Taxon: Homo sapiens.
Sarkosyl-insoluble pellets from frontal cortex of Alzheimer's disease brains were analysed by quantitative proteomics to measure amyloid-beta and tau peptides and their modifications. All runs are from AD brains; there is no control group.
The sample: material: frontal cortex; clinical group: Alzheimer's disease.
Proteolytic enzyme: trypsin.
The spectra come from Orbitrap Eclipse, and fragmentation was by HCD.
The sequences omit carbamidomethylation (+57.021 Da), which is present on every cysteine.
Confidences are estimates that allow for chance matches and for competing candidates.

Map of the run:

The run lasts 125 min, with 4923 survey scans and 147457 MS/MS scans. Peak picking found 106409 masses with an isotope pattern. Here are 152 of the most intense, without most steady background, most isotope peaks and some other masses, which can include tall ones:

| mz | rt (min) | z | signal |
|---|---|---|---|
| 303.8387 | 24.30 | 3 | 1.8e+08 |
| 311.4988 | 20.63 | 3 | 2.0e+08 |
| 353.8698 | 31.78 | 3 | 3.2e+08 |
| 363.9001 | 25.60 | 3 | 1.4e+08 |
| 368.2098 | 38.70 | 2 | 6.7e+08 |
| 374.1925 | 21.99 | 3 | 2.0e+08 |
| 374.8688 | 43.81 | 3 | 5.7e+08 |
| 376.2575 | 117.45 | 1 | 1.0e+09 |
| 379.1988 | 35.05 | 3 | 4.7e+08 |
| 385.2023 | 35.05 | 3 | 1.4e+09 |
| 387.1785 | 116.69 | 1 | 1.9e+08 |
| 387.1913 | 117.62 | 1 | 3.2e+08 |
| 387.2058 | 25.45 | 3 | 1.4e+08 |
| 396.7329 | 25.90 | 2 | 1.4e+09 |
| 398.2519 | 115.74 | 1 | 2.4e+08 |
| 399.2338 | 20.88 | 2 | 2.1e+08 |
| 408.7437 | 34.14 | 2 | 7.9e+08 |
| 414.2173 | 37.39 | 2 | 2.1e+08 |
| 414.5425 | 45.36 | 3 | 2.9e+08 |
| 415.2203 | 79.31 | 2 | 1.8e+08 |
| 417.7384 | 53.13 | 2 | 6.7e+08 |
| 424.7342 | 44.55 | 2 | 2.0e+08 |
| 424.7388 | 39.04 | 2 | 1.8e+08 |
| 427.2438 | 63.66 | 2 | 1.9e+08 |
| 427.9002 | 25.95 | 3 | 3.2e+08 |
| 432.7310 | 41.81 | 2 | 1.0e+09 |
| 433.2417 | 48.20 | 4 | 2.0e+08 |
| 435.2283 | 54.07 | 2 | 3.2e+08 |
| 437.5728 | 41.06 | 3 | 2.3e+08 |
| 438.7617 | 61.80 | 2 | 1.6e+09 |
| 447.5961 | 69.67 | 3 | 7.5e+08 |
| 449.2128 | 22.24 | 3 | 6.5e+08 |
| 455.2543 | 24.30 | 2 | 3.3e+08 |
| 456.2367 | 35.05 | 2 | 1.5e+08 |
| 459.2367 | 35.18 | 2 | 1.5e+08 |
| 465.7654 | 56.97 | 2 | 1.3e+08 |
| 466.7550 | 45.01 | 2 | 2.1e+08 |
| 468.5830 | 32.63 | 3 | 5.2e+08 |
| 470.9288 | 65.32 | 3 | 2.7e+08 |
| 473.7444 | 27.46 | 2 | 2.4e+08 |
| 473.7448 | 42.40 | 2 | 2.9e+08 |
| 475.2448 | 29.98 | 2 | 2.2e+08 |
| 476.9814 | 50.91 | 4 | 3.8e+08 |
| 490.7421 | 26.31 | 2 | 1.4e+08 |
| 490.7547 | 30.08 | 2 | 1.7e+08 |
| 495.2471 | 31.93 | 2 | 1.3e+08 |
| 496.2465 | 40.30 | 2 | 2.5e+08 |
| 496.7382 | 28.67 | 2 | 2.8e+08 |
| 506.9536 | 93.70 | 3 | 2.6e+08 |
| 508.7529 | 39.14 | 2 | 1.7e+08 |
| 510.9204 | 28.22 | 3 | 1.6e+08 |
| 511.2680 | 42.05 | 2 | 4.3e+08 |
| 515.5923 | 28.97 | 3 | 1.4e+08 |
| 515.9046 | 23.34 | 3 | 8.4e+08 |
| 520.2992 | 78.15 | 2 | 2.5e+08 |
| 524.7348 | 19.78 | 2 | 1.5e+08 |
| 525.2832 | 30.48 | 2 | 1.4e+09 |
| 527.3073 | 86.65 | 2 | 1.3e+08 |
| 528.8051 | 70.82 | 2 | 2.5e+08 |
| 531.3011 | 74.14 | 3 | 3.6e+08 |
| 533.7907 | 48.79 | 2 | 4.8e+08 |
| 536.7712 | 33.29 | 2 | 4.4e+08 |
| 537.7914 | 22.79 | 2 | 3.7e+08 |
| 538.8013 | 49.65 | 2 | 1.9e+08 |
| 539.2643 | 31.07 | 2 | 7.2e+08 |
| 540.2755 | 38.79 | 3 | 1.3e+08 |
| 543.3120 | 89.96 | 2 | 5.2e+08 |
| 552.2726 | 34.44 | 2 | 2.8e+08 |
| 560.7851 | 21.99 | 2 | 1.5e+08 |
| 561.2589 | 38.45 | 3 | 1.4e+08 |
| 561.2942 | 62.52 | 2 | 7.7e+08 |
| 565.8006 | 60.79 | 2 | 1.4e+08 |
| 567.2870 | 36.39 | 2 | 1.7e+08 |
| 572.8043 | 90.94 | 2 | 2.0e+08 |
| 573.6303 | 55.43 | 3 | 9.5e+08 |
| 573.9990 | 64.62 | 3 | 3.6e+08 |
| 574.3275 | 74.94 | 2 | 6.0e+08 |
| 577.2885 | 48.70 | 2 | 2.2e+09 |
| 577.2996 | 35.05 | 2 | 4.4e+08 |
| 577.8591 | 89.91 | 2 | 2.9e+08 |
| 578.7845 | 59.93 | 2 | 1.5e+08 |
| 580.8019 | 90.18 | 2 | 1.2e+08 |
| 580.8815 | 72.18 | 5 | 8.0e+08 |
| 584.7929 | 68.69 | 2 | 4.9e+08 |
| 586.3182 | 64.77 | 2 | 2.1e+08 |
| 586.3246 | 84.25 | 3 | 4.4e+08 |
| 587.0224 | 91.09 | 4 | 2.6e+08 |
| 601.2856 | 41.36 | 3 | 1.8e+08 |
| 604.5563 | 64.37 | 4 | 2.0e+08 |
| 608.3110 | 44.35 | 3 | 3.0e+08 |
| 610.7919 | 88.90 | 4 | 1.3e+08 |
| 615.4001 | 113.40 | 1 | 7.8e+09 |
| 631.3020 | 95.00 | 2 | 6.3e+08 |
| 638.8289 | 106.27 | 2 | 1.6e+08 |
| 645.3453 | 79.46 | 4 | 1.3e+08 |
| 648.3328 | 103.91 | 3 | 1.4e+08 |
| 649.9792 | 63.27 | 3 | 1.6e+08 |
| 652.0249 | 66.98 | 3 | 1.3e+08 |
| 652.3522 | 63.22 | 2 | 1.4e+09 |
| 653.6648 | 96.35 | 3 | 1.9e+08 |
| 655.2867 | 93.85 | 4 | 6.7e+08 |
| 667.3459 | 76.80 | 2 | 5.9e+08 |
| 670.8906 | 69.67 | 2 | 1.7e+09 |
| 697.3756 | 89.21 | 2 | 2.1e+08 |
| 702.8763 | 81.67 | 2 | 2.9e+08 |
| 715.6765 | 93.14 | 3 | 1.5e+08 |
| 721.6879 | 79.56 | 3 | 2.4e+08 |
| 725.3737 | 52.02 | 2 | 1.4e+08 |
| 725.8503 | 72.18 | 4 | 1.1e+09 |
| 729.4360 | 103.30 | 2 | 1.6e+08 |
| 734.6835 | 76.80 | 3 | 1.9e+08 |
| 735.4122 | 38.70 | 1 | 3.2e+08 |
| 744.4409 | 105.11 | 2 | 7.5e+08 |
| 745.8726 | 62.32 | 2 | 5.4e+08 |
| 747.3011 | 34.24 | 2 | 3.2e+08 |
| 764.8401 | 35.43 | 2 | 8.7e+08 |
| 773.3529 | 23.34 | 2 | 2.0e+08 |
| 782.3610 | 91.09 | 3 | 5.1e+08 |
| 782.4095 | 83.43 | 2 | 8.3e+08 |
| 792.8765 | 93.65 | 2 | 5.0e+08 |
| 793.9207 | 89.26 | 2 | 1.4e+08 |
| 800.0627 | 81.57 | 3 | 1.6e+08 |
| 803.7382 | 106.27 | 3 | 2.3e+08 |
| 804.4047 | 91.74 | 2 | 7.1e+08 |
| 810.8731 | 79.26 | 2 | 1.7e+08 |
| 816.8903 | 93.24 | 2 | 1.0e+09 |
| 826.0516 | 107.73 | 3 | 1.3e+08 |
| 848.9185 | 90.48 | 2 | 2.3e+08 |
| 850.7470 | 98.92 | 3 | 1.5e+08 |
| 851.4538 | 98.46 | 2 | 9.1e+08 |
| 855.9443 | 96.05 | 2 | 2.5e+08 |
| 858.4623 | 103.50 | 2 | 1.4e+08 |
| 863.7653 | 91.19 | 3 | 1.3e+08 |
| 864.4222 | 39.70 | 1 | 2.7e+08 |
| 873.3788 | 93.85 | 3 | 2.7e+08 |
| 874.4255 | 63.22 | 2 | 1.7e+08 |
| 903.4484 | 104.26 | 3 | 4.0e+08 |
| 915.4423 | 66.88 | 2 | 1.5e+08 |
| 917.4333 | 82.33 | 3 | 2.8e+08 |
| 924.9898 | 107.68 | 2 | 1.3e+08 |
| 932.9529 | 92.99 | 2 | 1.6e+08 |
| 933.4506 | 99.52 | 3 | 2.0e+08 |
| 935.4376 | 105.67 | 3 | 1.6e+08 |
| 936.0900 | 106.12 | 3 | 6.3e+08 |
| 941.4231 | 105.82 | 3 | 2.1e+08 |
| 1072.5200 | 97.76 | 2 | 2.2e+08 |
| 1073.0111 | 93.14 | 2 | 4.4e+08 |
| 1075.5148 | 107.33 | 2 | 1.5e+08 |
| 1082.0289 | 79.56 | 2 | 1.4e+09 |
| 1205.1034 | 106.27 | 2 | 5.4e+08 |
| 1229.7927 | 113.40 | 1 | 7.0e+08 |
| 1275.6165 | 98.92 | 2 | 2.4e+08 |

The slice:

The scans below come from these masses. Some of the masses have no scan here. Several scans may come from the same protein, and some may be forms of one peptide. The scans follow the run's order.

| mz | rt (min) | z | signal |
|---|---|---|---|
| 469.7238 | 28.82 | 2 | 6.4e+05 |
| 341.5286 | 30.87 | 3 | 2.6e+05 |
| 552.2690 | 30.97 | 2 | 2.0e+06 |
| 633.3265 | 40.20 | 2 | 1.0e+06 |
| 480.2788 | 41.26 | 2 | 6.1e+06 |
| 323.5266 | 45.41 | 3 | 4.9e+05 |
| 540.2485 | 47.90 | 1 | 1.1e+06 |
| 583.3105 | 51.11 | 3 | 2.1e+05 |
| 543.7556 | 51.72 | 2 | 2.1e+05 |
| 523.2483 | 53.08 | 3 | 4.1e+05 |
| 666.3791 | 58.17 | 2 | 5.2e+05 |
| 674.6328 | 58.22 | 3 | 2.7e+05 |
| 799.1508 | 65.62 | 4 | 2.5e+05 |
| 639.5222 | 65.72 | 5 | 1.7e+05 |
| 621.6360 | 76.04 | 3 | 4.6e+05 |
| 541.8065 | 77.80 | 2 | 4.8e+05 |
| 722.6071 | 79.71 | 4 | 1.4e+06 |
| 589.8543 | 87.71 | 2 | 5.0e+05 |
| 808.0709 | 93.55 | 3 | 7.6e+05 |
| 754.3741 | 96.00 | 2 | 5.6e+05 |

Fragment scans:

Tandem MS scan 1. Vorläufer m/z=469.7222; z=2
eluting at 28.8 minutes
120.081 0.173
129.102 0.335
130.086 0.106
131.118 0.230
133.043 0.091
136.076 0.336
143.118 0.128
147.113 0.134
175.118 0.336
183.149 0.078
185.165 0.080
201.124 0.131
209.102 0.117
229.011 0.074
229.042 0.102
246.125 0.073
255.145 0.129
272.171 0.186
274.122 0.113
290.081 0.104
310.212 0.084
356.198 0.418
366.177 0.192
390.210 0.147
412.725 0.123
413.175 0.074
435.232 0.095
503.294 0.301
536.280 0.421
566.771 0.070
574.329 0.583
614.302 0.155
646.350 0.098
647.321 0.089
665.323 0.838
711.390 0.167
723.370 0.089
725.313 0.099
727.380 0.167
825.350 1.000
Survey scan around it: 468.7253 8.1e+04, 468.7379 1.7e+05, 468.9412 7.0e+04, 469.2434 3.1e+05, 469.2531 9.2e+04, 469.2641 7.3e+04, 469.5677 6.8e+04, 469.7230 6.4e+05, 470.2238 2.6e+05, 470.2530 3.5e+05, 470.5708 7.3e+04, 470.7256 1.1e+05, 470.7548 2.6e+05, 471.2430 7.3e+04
Fragment assignments: y1 175.118, y2 272.171, y3 435.232, y4 536.280, y5 665.323, y6 825.350, y6²⁺ 413.175, b2 274.122, y2-NH3 255.145, y5-H2O 647.321, a2 246.125, internal CE 290.081, immonium C(cam) 133.043, immonium Y 136.076
Proposed peptide: ICETYPR (prob. 99%)
Source protein: Phosphatidylinositol-3,5-bisphosphate 3-phosphatase MTMR6 (MTMR6, Q9Y217)

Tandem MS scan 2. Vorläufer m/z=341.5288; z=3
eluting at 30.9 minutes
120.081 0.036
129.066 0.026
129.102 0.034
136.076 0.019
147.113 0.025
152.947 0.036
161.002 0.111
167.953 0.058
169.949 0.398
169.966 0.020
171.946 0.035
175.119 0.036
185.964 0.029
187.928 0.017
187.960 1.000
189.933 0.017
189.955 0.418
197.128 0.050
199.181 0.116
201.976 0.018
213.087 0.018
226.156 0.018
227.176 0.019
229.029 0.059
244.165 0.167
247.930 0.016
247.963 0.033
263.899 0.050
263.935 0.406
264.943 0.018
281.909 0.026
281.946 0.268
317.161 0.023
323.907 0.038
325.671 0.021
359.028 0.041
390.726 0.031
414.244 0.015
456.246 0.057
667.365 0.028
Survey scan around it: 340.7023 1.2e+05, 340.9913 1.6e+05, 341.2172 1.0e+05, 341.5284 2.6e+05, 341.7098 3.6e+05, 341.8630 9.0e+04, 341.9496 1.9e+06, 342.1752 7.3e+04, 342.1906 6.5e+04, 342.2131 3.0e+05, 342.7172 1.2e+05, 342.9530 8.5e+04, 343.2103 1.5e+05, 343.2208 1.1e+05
Fragment assignments: y1 175.119, y5 667.365, y6²⁺ 390.726, y5-NH3²⁺ 325.671
Proposed peptide: EILNQHLR (prob. 40%)
Source protein: Nuclear receptor coactivator 2 (NCOA2, Q15596), if the peptide is right

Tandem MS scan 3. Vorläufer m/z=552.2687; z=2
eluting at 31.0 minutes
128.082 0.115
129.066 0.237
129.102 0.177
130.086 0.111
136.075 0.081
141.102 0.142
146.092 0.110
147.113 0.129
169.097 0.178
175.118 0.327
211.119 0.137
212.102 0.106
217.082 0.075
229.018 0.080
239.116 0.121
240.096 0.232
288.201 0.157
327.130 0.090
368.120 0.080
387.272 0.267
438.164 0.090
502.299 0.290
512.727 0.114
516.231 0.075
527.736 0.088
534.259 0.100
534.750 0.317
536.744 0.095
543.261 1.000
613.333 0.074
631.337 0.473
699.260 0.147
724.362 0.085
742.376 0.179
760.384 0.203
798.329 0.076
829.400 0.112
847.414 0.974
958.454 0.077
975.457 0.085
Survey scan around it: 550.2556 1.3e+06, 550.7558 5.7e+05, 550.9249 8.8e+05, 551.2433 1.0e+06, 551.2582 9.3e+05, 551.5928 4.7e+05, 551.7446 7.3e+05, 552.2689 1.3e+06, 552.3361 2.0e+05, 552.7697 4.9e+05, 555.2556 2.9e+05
Fragment assignments: y1 175.118, y2 288.201, y3 387.272, y4 502.299, y5 631.337, y6 760.384, y7 847.414, y8 975.457, y5-H2O 613.333, y6-H2O 742.376, y7-H2O 829.400, y8-NH3 958.454, b2-H2O 239.116, b2-NH3 240.096, b3-NH3 327.130, b6-H2O 699.260, b7-H2O 798.329, prec-H2O²⁺ 543.261, internal SE 217.082
Proposed peptide: QQSEEDVLR (prob. 99%)
Source protein: CUGBP Elav-like family member 5 (CELF5, Q8N6W0)

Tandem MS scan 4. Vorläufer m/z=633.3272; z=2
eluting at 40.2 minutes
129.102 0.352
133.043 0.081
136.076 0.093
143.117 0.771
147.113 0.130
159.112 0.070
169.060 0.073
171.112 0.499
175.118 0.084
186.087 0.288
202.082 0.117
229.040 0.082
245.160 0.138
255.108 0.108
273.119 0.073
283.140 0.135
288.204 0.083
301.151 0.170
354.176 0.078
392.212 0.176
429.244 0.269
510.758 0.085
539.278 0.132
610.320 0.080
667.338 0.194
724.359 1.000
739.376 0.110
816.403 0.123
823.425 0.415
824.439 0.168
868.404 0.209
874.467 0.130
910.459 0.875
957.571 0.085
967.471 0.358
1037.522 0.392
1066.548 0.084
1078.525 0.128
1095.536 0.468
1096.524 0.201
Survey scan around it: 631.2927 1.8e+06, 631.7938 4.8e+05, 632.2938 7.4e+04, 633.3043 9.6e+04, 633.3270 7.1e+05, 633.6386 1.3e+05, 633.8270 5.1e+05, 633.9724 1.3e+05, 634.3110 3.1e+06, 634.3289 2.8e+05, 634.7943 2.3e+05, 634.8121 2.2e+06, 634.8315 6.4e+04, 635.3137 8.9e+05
Fragment assignments: y1 147.113, y4 392.212, y5 539.278, y6 610.320, y7 667.338, y8 724.359, y9 823.425, y10 910.459, y12 1095.536, b2 171.112, y1-H2O 129.102, y11-H2O²⁺ 510.758, a2 143.117, internal GQ 186.087, internal GQS-H2O 255.108, internal GQS 273.119, internal SVGG 301.151
Proposed peptide: AVGQSVGGAFSSAK (prob. 99%)
Source protein: Late secretory pathway protein AVL9 homolog (AVL9, Q8NBF6)

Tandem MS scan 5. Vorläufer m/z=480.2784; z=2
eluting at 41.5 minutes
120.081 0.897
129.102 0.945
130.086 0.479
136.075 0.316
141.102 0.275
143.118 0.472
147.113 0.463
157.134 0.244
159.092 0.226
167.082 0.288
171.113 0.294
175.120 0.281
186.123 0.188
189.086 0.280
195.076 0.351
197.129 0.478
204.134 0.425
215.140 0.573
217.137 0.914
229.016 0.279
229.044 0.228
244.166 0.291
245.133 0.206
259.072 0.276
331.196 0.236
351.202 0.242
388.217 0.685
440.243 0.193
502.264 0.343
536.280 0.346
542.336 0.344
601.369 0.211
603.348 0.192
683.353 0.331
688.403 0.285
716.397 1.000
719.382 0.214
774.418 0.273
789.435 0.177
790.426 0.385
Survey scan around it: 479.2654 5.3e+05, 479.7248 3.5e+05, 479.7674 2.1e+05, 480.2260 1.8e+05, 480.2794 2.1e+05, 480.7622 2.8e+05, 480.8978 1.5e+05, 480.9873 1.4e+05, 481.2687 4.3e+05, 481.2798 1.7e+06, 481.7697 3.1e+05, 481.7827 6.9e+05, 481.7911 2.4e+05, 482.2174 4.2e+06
Fragment assignments: y1 147.113, y5 601.369, y6 688.403, y7 789.435, b2 171.113, y1-H2O 129.102, y1-NH3 130.086, b5-H2O 440.243, a2 143.118, a3 244.166
Proposed peptide: GLTSVINQK (prob. 80%)
Source protein: L-lactate dehydrogenase B chain (LDHB, P07195), if the peptide is right

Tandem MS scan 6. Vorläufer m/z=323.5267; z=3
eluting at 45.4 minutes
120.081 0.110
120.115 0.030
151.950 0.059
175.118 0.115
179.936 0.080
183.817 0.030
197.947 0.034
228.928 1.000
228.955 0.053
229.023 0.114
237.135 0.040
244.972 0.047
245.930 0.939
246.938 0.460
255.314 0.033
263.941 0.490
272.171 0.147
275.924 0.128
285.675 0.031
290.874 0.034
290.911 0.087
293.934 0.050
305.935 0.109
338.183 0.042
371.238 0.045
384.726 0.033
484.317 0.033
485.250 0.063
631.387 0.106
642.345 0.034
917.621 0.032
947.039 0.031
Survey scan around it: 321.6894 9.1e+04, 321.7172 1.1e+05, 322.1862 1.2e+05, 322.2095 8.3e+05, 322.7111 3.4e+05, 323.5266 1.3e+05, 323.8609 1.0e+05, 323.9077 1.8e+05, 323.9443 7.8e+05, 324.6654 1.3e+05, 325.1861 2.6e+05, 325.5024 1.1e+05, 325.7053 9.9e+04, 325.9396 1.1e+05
Fragment assignments: y1 175.118, y2 272.171, y3 371.238, y4 484.317, y5 631.387, y6²⁺ 384.726, b3 338.183, b4 485.250, immonium F 120.081
Proposed peptide: TVHFIVPR (prob. 90%)
Source protein: Phosphatidylinositol-3,5-bisphosphate 3-phosphatase MTMR6 (MTMR6, Q9Y217)

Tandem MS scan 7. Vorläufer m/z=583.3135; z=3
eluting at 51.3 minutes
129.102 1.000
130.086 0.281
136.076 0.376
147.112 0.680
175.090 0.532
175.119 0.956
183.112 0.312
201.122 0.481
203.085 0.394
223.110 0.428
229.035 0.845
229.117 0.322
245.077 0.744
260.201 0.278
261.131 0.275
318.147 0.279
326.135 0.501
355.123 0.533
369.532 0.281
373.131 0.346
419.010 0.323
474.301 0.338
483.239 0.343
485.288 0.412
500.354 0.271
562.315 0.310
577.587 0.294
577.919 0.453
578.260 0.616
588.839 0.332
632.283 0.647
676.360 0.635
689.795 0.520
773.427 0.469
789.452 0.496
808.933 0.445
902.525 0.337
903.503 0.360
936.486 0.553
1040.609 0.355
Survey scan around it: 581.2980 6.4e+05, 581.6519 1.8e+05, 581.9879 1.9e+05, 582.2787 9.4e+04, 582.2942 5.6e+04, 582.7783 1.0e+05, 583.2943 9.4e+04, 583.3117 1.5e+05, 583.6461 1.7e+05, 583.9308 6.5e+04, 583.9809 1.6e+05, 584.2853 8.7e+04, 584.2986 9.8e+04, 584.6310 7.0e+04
Fragment assignments: y1 175.119, y4 474.301, y6 676.360, y7 789.452, y8 902.525, y10²⁺ 588.839, y13²⁺ 773.427, y14²⁺ 808.933, b2 203.085, a2 175.090
Proposed peptide: MALQQHHLLSDVTVR (prob. 99%)
Source protein: Late secretory pathway protein AVL9 homolog (AVL9, Q8NBF6)

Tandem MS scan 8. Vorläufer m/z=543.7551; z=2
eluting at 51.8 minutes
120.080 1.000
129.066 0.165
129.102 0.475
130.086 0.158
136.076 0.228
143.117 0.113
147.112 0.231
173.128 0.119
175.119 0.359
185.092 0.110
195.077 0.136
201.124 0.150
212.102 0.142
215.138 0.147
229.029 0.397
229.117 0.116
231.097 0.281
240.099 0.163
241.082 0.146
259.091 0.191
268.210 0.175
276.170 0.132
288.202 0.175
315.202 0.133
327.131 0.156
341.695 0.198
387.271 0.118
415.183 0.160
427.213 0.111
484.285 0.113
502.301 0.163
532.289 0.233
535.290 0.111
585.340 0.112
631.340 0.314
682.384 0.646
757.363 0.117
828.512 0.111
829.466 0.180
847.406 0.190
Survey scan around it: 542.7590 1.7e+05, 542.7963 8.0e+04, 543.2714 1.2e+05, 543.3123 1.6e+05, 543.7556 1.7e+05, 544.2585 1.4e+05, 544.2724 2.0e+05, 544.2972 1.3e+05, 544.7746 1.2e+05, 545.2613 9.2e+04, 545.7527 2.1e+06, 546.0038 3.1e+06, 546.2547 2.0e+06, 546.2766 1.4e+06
Against scan 3, the neutral mass is about 17.03 Da lighter. Recurring here: scan 3's y1, y2, y3, y4, y5 and y7.
Fragment assignments: y1 175.119, y2 288.202, y3 387.271, y4 502.301, y5 631.340, y7 847.406, b2 240.099, b3 327.131, y4-H2O 484.285, a2 212.102
Proposed peptide: (-17.03)-QQSEEDVLR (prob. 99%)
Source protein: CUGBP Elav-like family member 5 (CELF5, Q8N6W0)

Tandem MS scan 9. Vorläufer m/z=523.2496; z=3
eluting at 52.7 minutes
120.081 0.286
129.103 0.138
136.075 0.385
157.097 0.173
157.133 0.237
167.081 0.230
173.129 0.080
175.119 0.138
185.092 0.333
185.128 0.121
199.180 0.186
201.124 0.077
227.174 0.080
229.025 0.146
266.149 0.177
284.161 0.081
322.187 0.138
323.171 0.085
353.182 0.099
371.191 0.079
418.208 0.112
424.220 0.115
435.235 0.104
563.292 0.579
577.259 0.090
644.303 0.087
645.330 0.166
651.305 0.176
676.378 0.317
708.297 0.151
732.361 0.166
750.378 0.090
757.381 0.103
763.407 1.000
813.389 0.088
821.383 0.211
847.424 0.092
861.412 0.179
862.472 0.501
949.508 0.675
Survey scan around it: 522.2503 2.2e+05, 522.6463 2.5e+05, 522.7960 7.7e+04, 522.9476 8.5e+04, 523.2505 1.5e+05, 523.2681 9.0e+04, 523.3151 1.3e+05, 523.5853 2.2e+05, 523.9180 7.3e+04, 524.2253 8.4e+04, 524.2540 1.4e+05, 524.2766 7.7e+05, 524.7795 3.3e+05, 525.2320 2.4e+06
Fragment assignments: none
Proposed peptide: unassigned

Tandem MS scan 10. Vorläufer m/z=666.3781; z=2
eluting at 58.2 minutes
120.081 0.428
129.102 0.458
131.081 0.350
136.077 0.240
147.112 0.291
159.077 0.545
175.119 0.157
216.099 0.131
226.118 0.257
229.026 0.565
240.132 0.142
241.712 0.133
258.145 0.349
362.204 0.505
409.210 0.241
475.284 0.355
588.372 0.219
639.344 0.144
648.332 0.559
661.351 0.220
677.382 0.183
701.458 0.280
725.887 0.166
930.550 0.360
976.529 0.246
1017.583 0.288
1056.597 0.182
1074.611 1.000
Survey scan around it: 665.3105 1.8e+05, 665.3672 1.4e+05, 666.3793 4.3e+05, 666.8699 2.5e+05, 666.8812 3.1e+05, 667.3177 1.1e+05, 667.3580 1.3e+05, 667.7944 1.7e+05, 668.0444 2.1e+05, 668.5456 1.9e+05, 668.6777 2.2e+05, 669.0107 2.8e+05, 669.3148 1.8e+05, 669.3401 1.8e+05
Fragment assignments: y1 147.112, y3 362.204, y4 475.284, y5 588.372, y6 701.458, y8 930.550, y9 1017.583, y10 1074.611, b2 159.077, b3 258.145, y1-H2O 129.102, y10-H2O 1056.597, b3-H2O 240.132, a2 131.081, internal SQ 216.099
Proposed peptide: SAVGSTQLLLSQK (prob. 99%)
Source protein: Disks large-associated protein 3 (DLGAP3, O95886)

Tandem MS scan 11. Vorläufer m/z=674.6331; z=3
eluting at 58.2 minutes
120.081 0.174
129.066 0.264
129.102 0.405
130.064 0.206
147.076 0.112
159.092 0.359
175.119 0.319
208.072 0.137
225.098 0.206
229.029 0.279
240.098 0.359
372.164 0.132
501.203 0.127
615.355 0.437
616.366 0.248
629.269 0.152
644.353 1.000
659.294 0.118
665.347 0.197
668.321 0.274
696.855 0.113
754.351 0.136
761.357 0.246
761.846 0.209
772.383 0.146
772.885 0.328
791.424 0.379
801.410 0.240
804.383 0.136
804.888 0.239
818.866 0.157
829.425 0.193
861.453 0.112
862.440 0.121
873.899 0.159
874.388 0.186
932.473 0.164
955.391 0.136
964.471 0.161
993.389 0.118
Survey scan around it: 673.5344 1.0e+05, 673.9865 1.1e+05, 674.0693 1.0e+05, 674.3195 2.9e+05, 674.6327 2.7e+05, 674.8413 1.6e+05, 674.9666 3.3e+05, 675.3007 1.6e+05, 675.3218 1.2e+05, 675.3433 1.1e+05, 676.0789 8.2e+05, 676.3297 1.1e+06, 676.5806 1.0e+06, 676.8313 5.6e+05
Fragment assignments: y1 175.119, y5 644.353, y6 791.424, y11²⁺ 668.321, y13²⁺ 761.357, y14²⁺ 818.866, y15-H2O²⁺ 873.899, y15-NH3²⁺ 874.388, b2-H2O 240.098, immonium F 120.081
Proposed peptide: EQQDGEADDDKFPVCIR (prob. 90%)
Source protein: Transcription factor SOX-10 (SOX10, P56693)

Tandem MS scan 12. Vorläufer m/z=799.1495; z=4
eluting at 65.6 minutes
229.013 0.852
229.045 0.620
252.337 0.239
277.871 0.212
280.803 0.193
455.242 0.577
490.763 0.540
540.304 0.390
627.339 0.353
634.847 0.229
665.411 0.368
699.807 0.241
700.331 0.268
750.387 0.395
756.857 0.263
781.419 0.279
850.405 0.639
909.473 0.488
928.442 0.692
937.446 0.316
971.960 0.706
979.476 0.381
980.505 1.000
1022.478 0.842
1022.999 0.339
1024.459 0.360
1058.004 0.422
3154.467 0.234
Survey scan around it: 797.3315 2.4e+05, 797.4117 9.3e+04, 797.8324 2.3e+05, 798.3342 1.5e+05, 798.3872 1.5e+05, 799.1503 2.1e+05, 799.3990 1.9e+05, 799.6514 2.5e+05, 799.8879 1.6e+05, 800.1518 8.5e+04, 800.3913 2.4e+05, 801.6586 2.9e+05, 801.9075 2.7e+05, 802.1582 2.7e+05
Fragment assignments: y9 1024.459, y16²⁺ 850.405, y18²⁺ 928.442, y19²⁺ 971.960, y20²⁺ 1022.478, y21²⁺ 1058.004, b6 665.411, b8 909.473, b8²⁺ 455.242, b9 980.505, b9²⁺ 490.763, b10²⁺ 540.304
Proposed peptide: RPQAVIEDAVATSGVSTLSSTVSHDSQSAHR (prob. 90%)
Source protein: Mitogen-activated protein kinase kinase kinase 5 (MAP3K5, Q99683)

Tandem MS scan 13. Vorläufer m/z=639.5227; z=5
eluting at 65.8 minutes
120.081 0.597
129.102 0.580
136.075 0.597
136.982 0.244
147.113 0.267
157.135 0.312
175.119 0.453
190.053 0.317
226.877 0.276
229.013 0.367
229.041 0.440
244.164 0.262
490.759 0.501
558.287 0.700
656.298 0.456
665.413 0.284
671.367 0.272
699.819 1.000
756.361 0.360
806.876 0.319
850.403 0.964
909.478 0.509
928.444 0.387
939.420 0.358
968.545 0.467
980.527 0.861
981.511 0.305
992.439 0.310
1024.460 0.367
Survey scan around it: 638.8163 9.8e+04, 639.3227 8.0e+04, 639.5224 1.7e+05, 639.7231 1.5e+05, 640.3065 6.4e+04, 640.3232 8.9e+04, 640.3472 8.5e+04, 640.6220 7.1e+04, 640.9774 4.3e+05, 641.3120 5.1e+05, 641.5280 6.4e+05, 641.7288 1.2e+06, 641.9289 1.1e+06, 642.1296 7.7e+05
Same neutral mass as scan 12, in a different charge state and at about the same time. Recurring here: that scan's b6, b8, b9, b9²⁺, y9, y16²⁺ and y18²⁺.
Fragment assignments: y1 175.119, y9 1024.460, y12²⁺ 656.298, y13²⁺ 699.819, y14²⁺ 756.361, y15²⁺ 806.876, y16²⁺ 850.403, y18²⁺ 928.444, b6 665.413, b8 909.478, b9 980.527, b9²⁺ 490.759
Proposed peptide: RPQAVIEDAVATSGVSTLSSTVSHDSQSAHR (prob. 90%)
Source protein: Mitogen-activated protein kinase kinase kinase 5 (MAP3K5, Q99683)

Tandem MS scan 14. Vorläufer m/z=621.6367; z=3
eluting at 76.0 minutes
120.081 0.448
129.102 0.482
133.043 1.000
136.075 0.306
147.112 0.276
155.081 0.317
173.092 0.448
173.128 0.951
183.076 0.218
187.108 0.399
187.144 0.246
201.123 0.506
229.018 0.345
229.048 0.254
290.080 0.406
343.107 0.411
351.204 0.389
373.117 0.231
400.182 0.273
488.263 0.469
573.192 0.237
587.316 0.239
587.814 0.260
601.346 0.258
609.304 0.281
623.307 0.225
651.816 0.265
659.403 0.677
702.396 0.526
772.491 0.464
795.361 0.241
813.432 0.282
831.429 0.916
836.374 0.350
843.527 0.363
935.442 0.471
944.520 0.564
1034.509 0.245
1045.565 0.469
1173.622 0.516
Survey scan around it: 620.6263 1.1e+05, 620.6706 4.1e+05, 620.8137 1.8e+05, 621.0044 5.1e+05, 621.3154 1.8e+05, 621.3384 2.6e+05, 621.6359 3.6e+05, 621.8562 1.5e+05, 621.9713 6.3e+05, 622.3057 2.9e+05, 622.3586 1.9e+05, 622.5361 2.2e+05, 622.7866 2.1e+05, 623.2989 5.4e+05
Fragment assignments: y1 147.112, y3 351.204, y4 488.263, y5 601.346, y6 702.396, y7 831.429, y8 944.520, y9 1045.565, y11 1173.622, y11²⁺ 587.316, y1-H2O 129.102, y2-NH3 187.108, y7-H2O 813.432, b2-H2O 183.076, b3-H2O 343.107, b5-H2O 573.192, a2 173.092, internal TV-CO 173.128, internal TV 201.123, internal CE 290.080, immonium F 120.081, immonium C(cam) 133.043, y11²⁺ isotope 587.814
Proposed peptide: EACETVGATLETLHFGK (prob. 99%)
Source protein: Mitogen-activated protein kinase kinase kinase 5 (MAP3K5, Q99683)

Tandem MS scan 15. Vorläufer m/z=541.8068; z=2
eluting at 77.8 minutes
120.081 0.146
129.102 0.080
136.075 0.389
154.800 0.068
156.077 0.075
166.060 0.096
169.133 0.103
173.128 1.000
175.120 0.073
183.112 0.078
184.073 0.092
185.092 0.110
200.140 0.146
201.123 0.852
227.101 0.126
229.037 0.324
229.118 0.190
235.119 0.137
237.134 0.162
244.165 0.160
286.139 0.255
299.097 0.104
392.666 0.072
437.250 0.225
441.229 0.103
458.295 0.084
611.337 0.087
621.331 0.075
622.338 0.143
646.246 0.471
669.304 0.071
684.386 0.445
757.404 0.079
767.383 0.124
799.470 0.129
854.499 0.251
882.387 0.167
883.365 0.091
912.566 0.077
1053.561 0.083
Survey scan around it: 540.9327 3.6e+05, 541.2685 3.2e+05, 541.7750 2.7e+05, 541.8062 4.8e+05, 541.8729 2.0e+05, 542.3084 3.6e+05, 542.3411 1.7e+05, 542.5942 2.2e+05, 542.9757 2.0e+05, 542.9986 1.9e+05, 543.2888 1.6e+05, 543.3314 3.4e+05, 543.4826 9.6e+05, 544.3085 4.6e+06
Fragment assignments: y2 244.165, y4 458.295, y6 684.386, y8 854.499, b2 229.118, b3 286.139, y1-H2O 129.102, a2 201.123
Proposed peptide: DIGLPEITPK (prob. 99%)
Source protein: Nuclear receptor coactivator 2 (NCOA2, Q15596)

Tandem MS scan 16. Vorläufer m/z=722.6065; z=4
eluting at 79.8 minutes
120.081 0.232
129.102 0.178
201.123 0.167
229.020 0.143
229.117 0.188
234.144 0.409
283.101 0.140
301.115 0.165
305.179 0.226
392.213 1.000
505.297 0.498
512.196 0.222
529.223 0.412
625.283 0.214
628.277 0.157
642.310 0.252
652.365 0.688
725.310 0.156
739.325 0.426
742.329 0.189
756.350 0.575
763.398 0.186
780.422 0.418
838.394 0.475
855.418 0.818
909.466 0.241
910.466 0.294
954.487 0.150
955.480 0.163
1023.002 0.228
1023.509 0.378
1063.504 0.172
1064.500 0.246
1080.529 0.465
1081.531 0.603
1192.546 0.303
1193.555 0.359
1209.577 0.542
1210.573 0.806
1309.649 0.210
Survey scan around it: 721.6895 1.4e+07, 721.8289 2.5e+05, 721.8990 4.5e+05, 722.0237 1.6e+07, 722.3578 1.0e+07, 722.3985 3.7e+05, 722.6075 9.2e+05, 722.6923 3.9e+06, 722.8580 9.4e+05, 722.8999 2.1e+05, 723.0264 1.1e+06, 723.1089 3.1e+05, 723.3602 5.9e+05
Fragment assignments: none
Proposed peptide: no peptide assigned

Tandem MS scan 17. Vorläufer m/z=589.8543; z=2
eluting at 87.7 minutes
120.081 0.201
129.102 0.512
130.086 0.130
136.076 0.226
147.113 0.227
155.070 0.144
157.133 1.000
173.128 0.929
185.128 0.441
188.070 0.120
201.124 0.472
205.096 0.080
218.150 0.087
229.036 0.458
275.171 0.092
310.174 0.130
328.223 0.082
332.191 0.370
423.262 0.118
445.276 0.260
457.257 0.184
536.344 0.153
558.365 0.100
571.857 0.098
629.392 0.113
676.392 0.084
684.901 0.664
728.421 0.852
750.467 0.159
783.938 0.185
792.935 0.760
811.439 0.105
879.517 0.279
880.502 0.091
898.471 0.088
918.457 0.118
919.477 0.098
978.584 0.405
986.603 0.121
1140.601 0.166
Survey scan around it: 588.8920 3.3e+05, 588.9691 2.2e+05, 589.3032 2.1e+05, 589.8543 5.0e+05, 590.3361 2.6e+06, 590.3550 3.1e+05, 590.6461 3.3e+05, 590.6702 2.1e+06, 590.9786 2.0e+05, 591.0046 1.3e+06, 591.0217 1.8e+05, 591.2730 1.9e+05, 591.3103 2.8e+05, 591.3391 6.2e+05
Fragment assignments: y1 147.113, y2 310.174, y3 423.262, y4 536.344, y6 750.467, y7 879.517, y8 978.584, b2 201.124, y1-H2O 129.102, y1-NH3 130.086, a2 173.128, internal TIL 328.223, immonium Y 136.076
Proposed peptide: SIVETILIYK (prob. 99%)
Source protein: Mitogen-activated protein kinase kinase kinase 5 (MAP3K5, Q99683)
Further peaks fit a co-eluting peptide: ALESPERPFLAILGGAK, charge 3, m/z 590.34; its peaks: b2 185.128, y2 218.150, y3 275.171, y4 332.191, y5 445.276, y10 986.603, b10 1140.601

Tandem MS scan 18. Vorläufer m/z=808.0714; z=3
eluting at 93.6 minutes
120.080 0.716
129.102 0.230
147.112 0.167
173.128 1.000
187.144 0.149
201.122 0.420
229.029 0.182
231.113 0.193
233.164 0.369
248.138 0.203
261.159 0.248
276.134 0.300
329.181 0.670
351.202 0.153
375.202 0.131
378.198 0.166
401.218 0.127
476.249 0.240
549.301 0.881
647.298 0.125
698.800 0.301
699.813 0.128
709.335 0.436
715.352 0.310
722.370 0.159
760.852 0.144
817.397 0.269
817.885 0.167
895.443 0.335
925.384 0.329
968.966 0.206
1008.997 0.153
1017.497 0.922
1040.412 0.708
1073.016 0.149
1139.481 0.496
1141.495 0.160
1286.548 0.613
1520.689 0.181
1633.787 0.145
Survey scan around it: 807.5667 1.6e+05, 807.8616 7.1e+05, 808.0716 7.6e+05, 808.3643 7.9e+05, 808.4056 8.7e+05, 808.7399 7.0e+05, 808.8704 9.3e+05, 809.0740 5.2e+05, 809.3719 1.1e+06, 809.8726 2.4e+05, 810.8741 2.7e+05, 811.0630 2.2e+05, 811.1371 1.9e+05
Fragment assignments: y1 147.112, y4 378.198, y7 647.298, y14 1520.689, y14²⁺ 760.852, y15 1633.787, y15²⁺ 817.397, y17²⁺ 895.443, y18²⁺ 968.966, y19²⁺ 1017.497, b2 261.159, y1-H2O 129.102, y19-NH3²⁺ 1008.997, y20-NH3²⁺ 1073.016, a2 233.164, internal PFGV 401.218, immonium F 120.080
Proposed peptide: LFQPFGVIDECTVLRGPDGSSK (prob. 90%)
Source protein: CUGBP Elav-like family member 5 (CELF5, Q8N6W0)

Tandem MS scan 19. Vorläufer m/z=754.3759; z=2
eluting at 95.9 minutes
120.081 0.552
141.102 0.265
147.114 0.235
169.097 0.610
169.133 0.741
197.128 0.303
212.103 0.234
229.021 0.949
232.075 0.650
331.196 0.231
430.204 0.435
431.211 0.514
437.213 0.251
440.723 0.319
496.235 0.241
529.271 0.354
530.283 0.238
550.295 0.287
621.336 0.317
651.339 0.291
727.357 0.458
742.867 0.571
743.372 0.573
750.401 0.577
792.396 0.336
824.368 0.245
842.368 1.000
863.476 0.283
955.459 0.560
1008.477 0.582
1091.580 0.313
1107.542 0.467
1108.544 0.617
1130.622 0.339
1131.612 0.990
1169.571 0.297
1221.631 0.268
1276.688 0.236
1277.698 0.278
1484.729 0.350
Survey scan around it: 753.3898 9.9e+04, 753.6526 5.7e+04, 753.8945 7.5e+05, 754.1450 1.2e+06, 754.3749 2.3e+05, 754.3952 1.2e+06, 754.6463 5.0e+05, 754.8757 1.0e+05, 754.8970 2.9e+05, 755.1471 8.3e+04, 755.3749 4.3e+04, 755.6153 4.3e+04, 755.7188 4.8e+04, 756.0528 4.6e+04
Fragment assignments: y1 147.114, y5 651.339, y6 750.401, y7 863.476, y9 1091.580, y11 1276.688, b2 232.075, immonium F 120.081, y11 isotope 1277.698
Proposed peptide: ACANDLLVDEFLK (prob. 99%)
Source protein: Mitogen-activated protein kinase kinase kinase 5 (MAP3K5, Q99683)

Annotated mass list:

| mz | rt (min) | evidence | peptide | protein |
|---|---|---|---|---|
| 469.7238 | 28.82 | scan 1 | ICETYPR | MTMR6 |
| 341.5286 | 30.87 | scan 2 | EILNQHLR (only a guess) | NCOA2, if the peptide is right |
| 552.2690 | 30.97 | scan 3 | QQSEEDVLR | CELF5 |
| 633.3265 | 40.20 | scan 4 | AVGQSVGGAFSSAK | AVL9 |
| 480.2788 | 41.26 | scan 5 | GLTSVINQK (uncertain) | LDHB, if the peptide is right |
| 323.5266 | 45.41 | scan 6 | TVHFIVPR | MTMR6 |
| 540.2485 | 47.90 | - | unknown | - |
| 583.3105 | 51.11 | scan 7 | MALQQHHLLSDVTVR | AVL9 |
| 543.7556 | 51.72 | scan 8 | (-17.03)-QQSEEDVLR | CELF5 |
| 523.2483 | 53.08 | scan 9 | unknown | - |
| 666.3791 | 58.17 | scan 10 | SAVGSTQLLLSQK | DLGAP3 |
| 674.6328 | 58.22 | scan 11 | EQQDGEADDDKFPVCIR | SOX10 |
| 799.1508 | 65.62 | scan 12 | RPQAVIEDAVATSGVSTLSSTVSHDSQSAHR | MAP3K5 |
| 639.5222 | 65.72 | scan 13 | RPQAVIEDAVATSGVSTLSSTVSHDSQSAHR | MAP3K5 |
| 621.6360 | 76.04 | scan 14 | EACETVGATLETLHFGK | MAP3K5 |
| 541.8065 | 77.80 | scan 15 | DIGLPEITPK | NCOA2 |
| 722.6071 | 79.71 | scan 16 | unknown | - |
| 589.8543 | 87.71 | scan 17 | SIVETILIYK | MAP3K5 |
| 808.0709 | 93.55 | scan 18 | LFQPFGVIDECTVLRGPDGSSK | CELF5 |
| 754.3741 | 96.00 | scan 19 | ACANDLLVDEFLK | MAP3K5 |

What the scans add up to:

- Scans 1 and 6: 2 peptides of Phosphatidylinositol-3,5-bisphosphate 3-phosphatase MTMR6 (MTMR6, Q9Y217). These scans cover residues 77-84 and 155-161 of its 621 residues.
- Scans 3, 8 and 18: 2 peptides of CUGBP Elav-like family member 5 (CELF5, Q8N6W0). These scans cover residues 144-174 of its 485 residues.
- Scans 4 and 7: 2 peptides of Late secretory pathway protein AVL9 homolog (AVL9, Q8NBF6). These scans cover residues 413-427 and 609-622 of its 648 residues.
- Scans 12, 13, 14, 17 and 19: 4 peptides of Mitogen-activated protein kinase kinase kinase 5 (MAP3K5, Q99683). These scans cover residues 118-134, 513-522, 927-939 and 1209-1239 of its 1374 residues.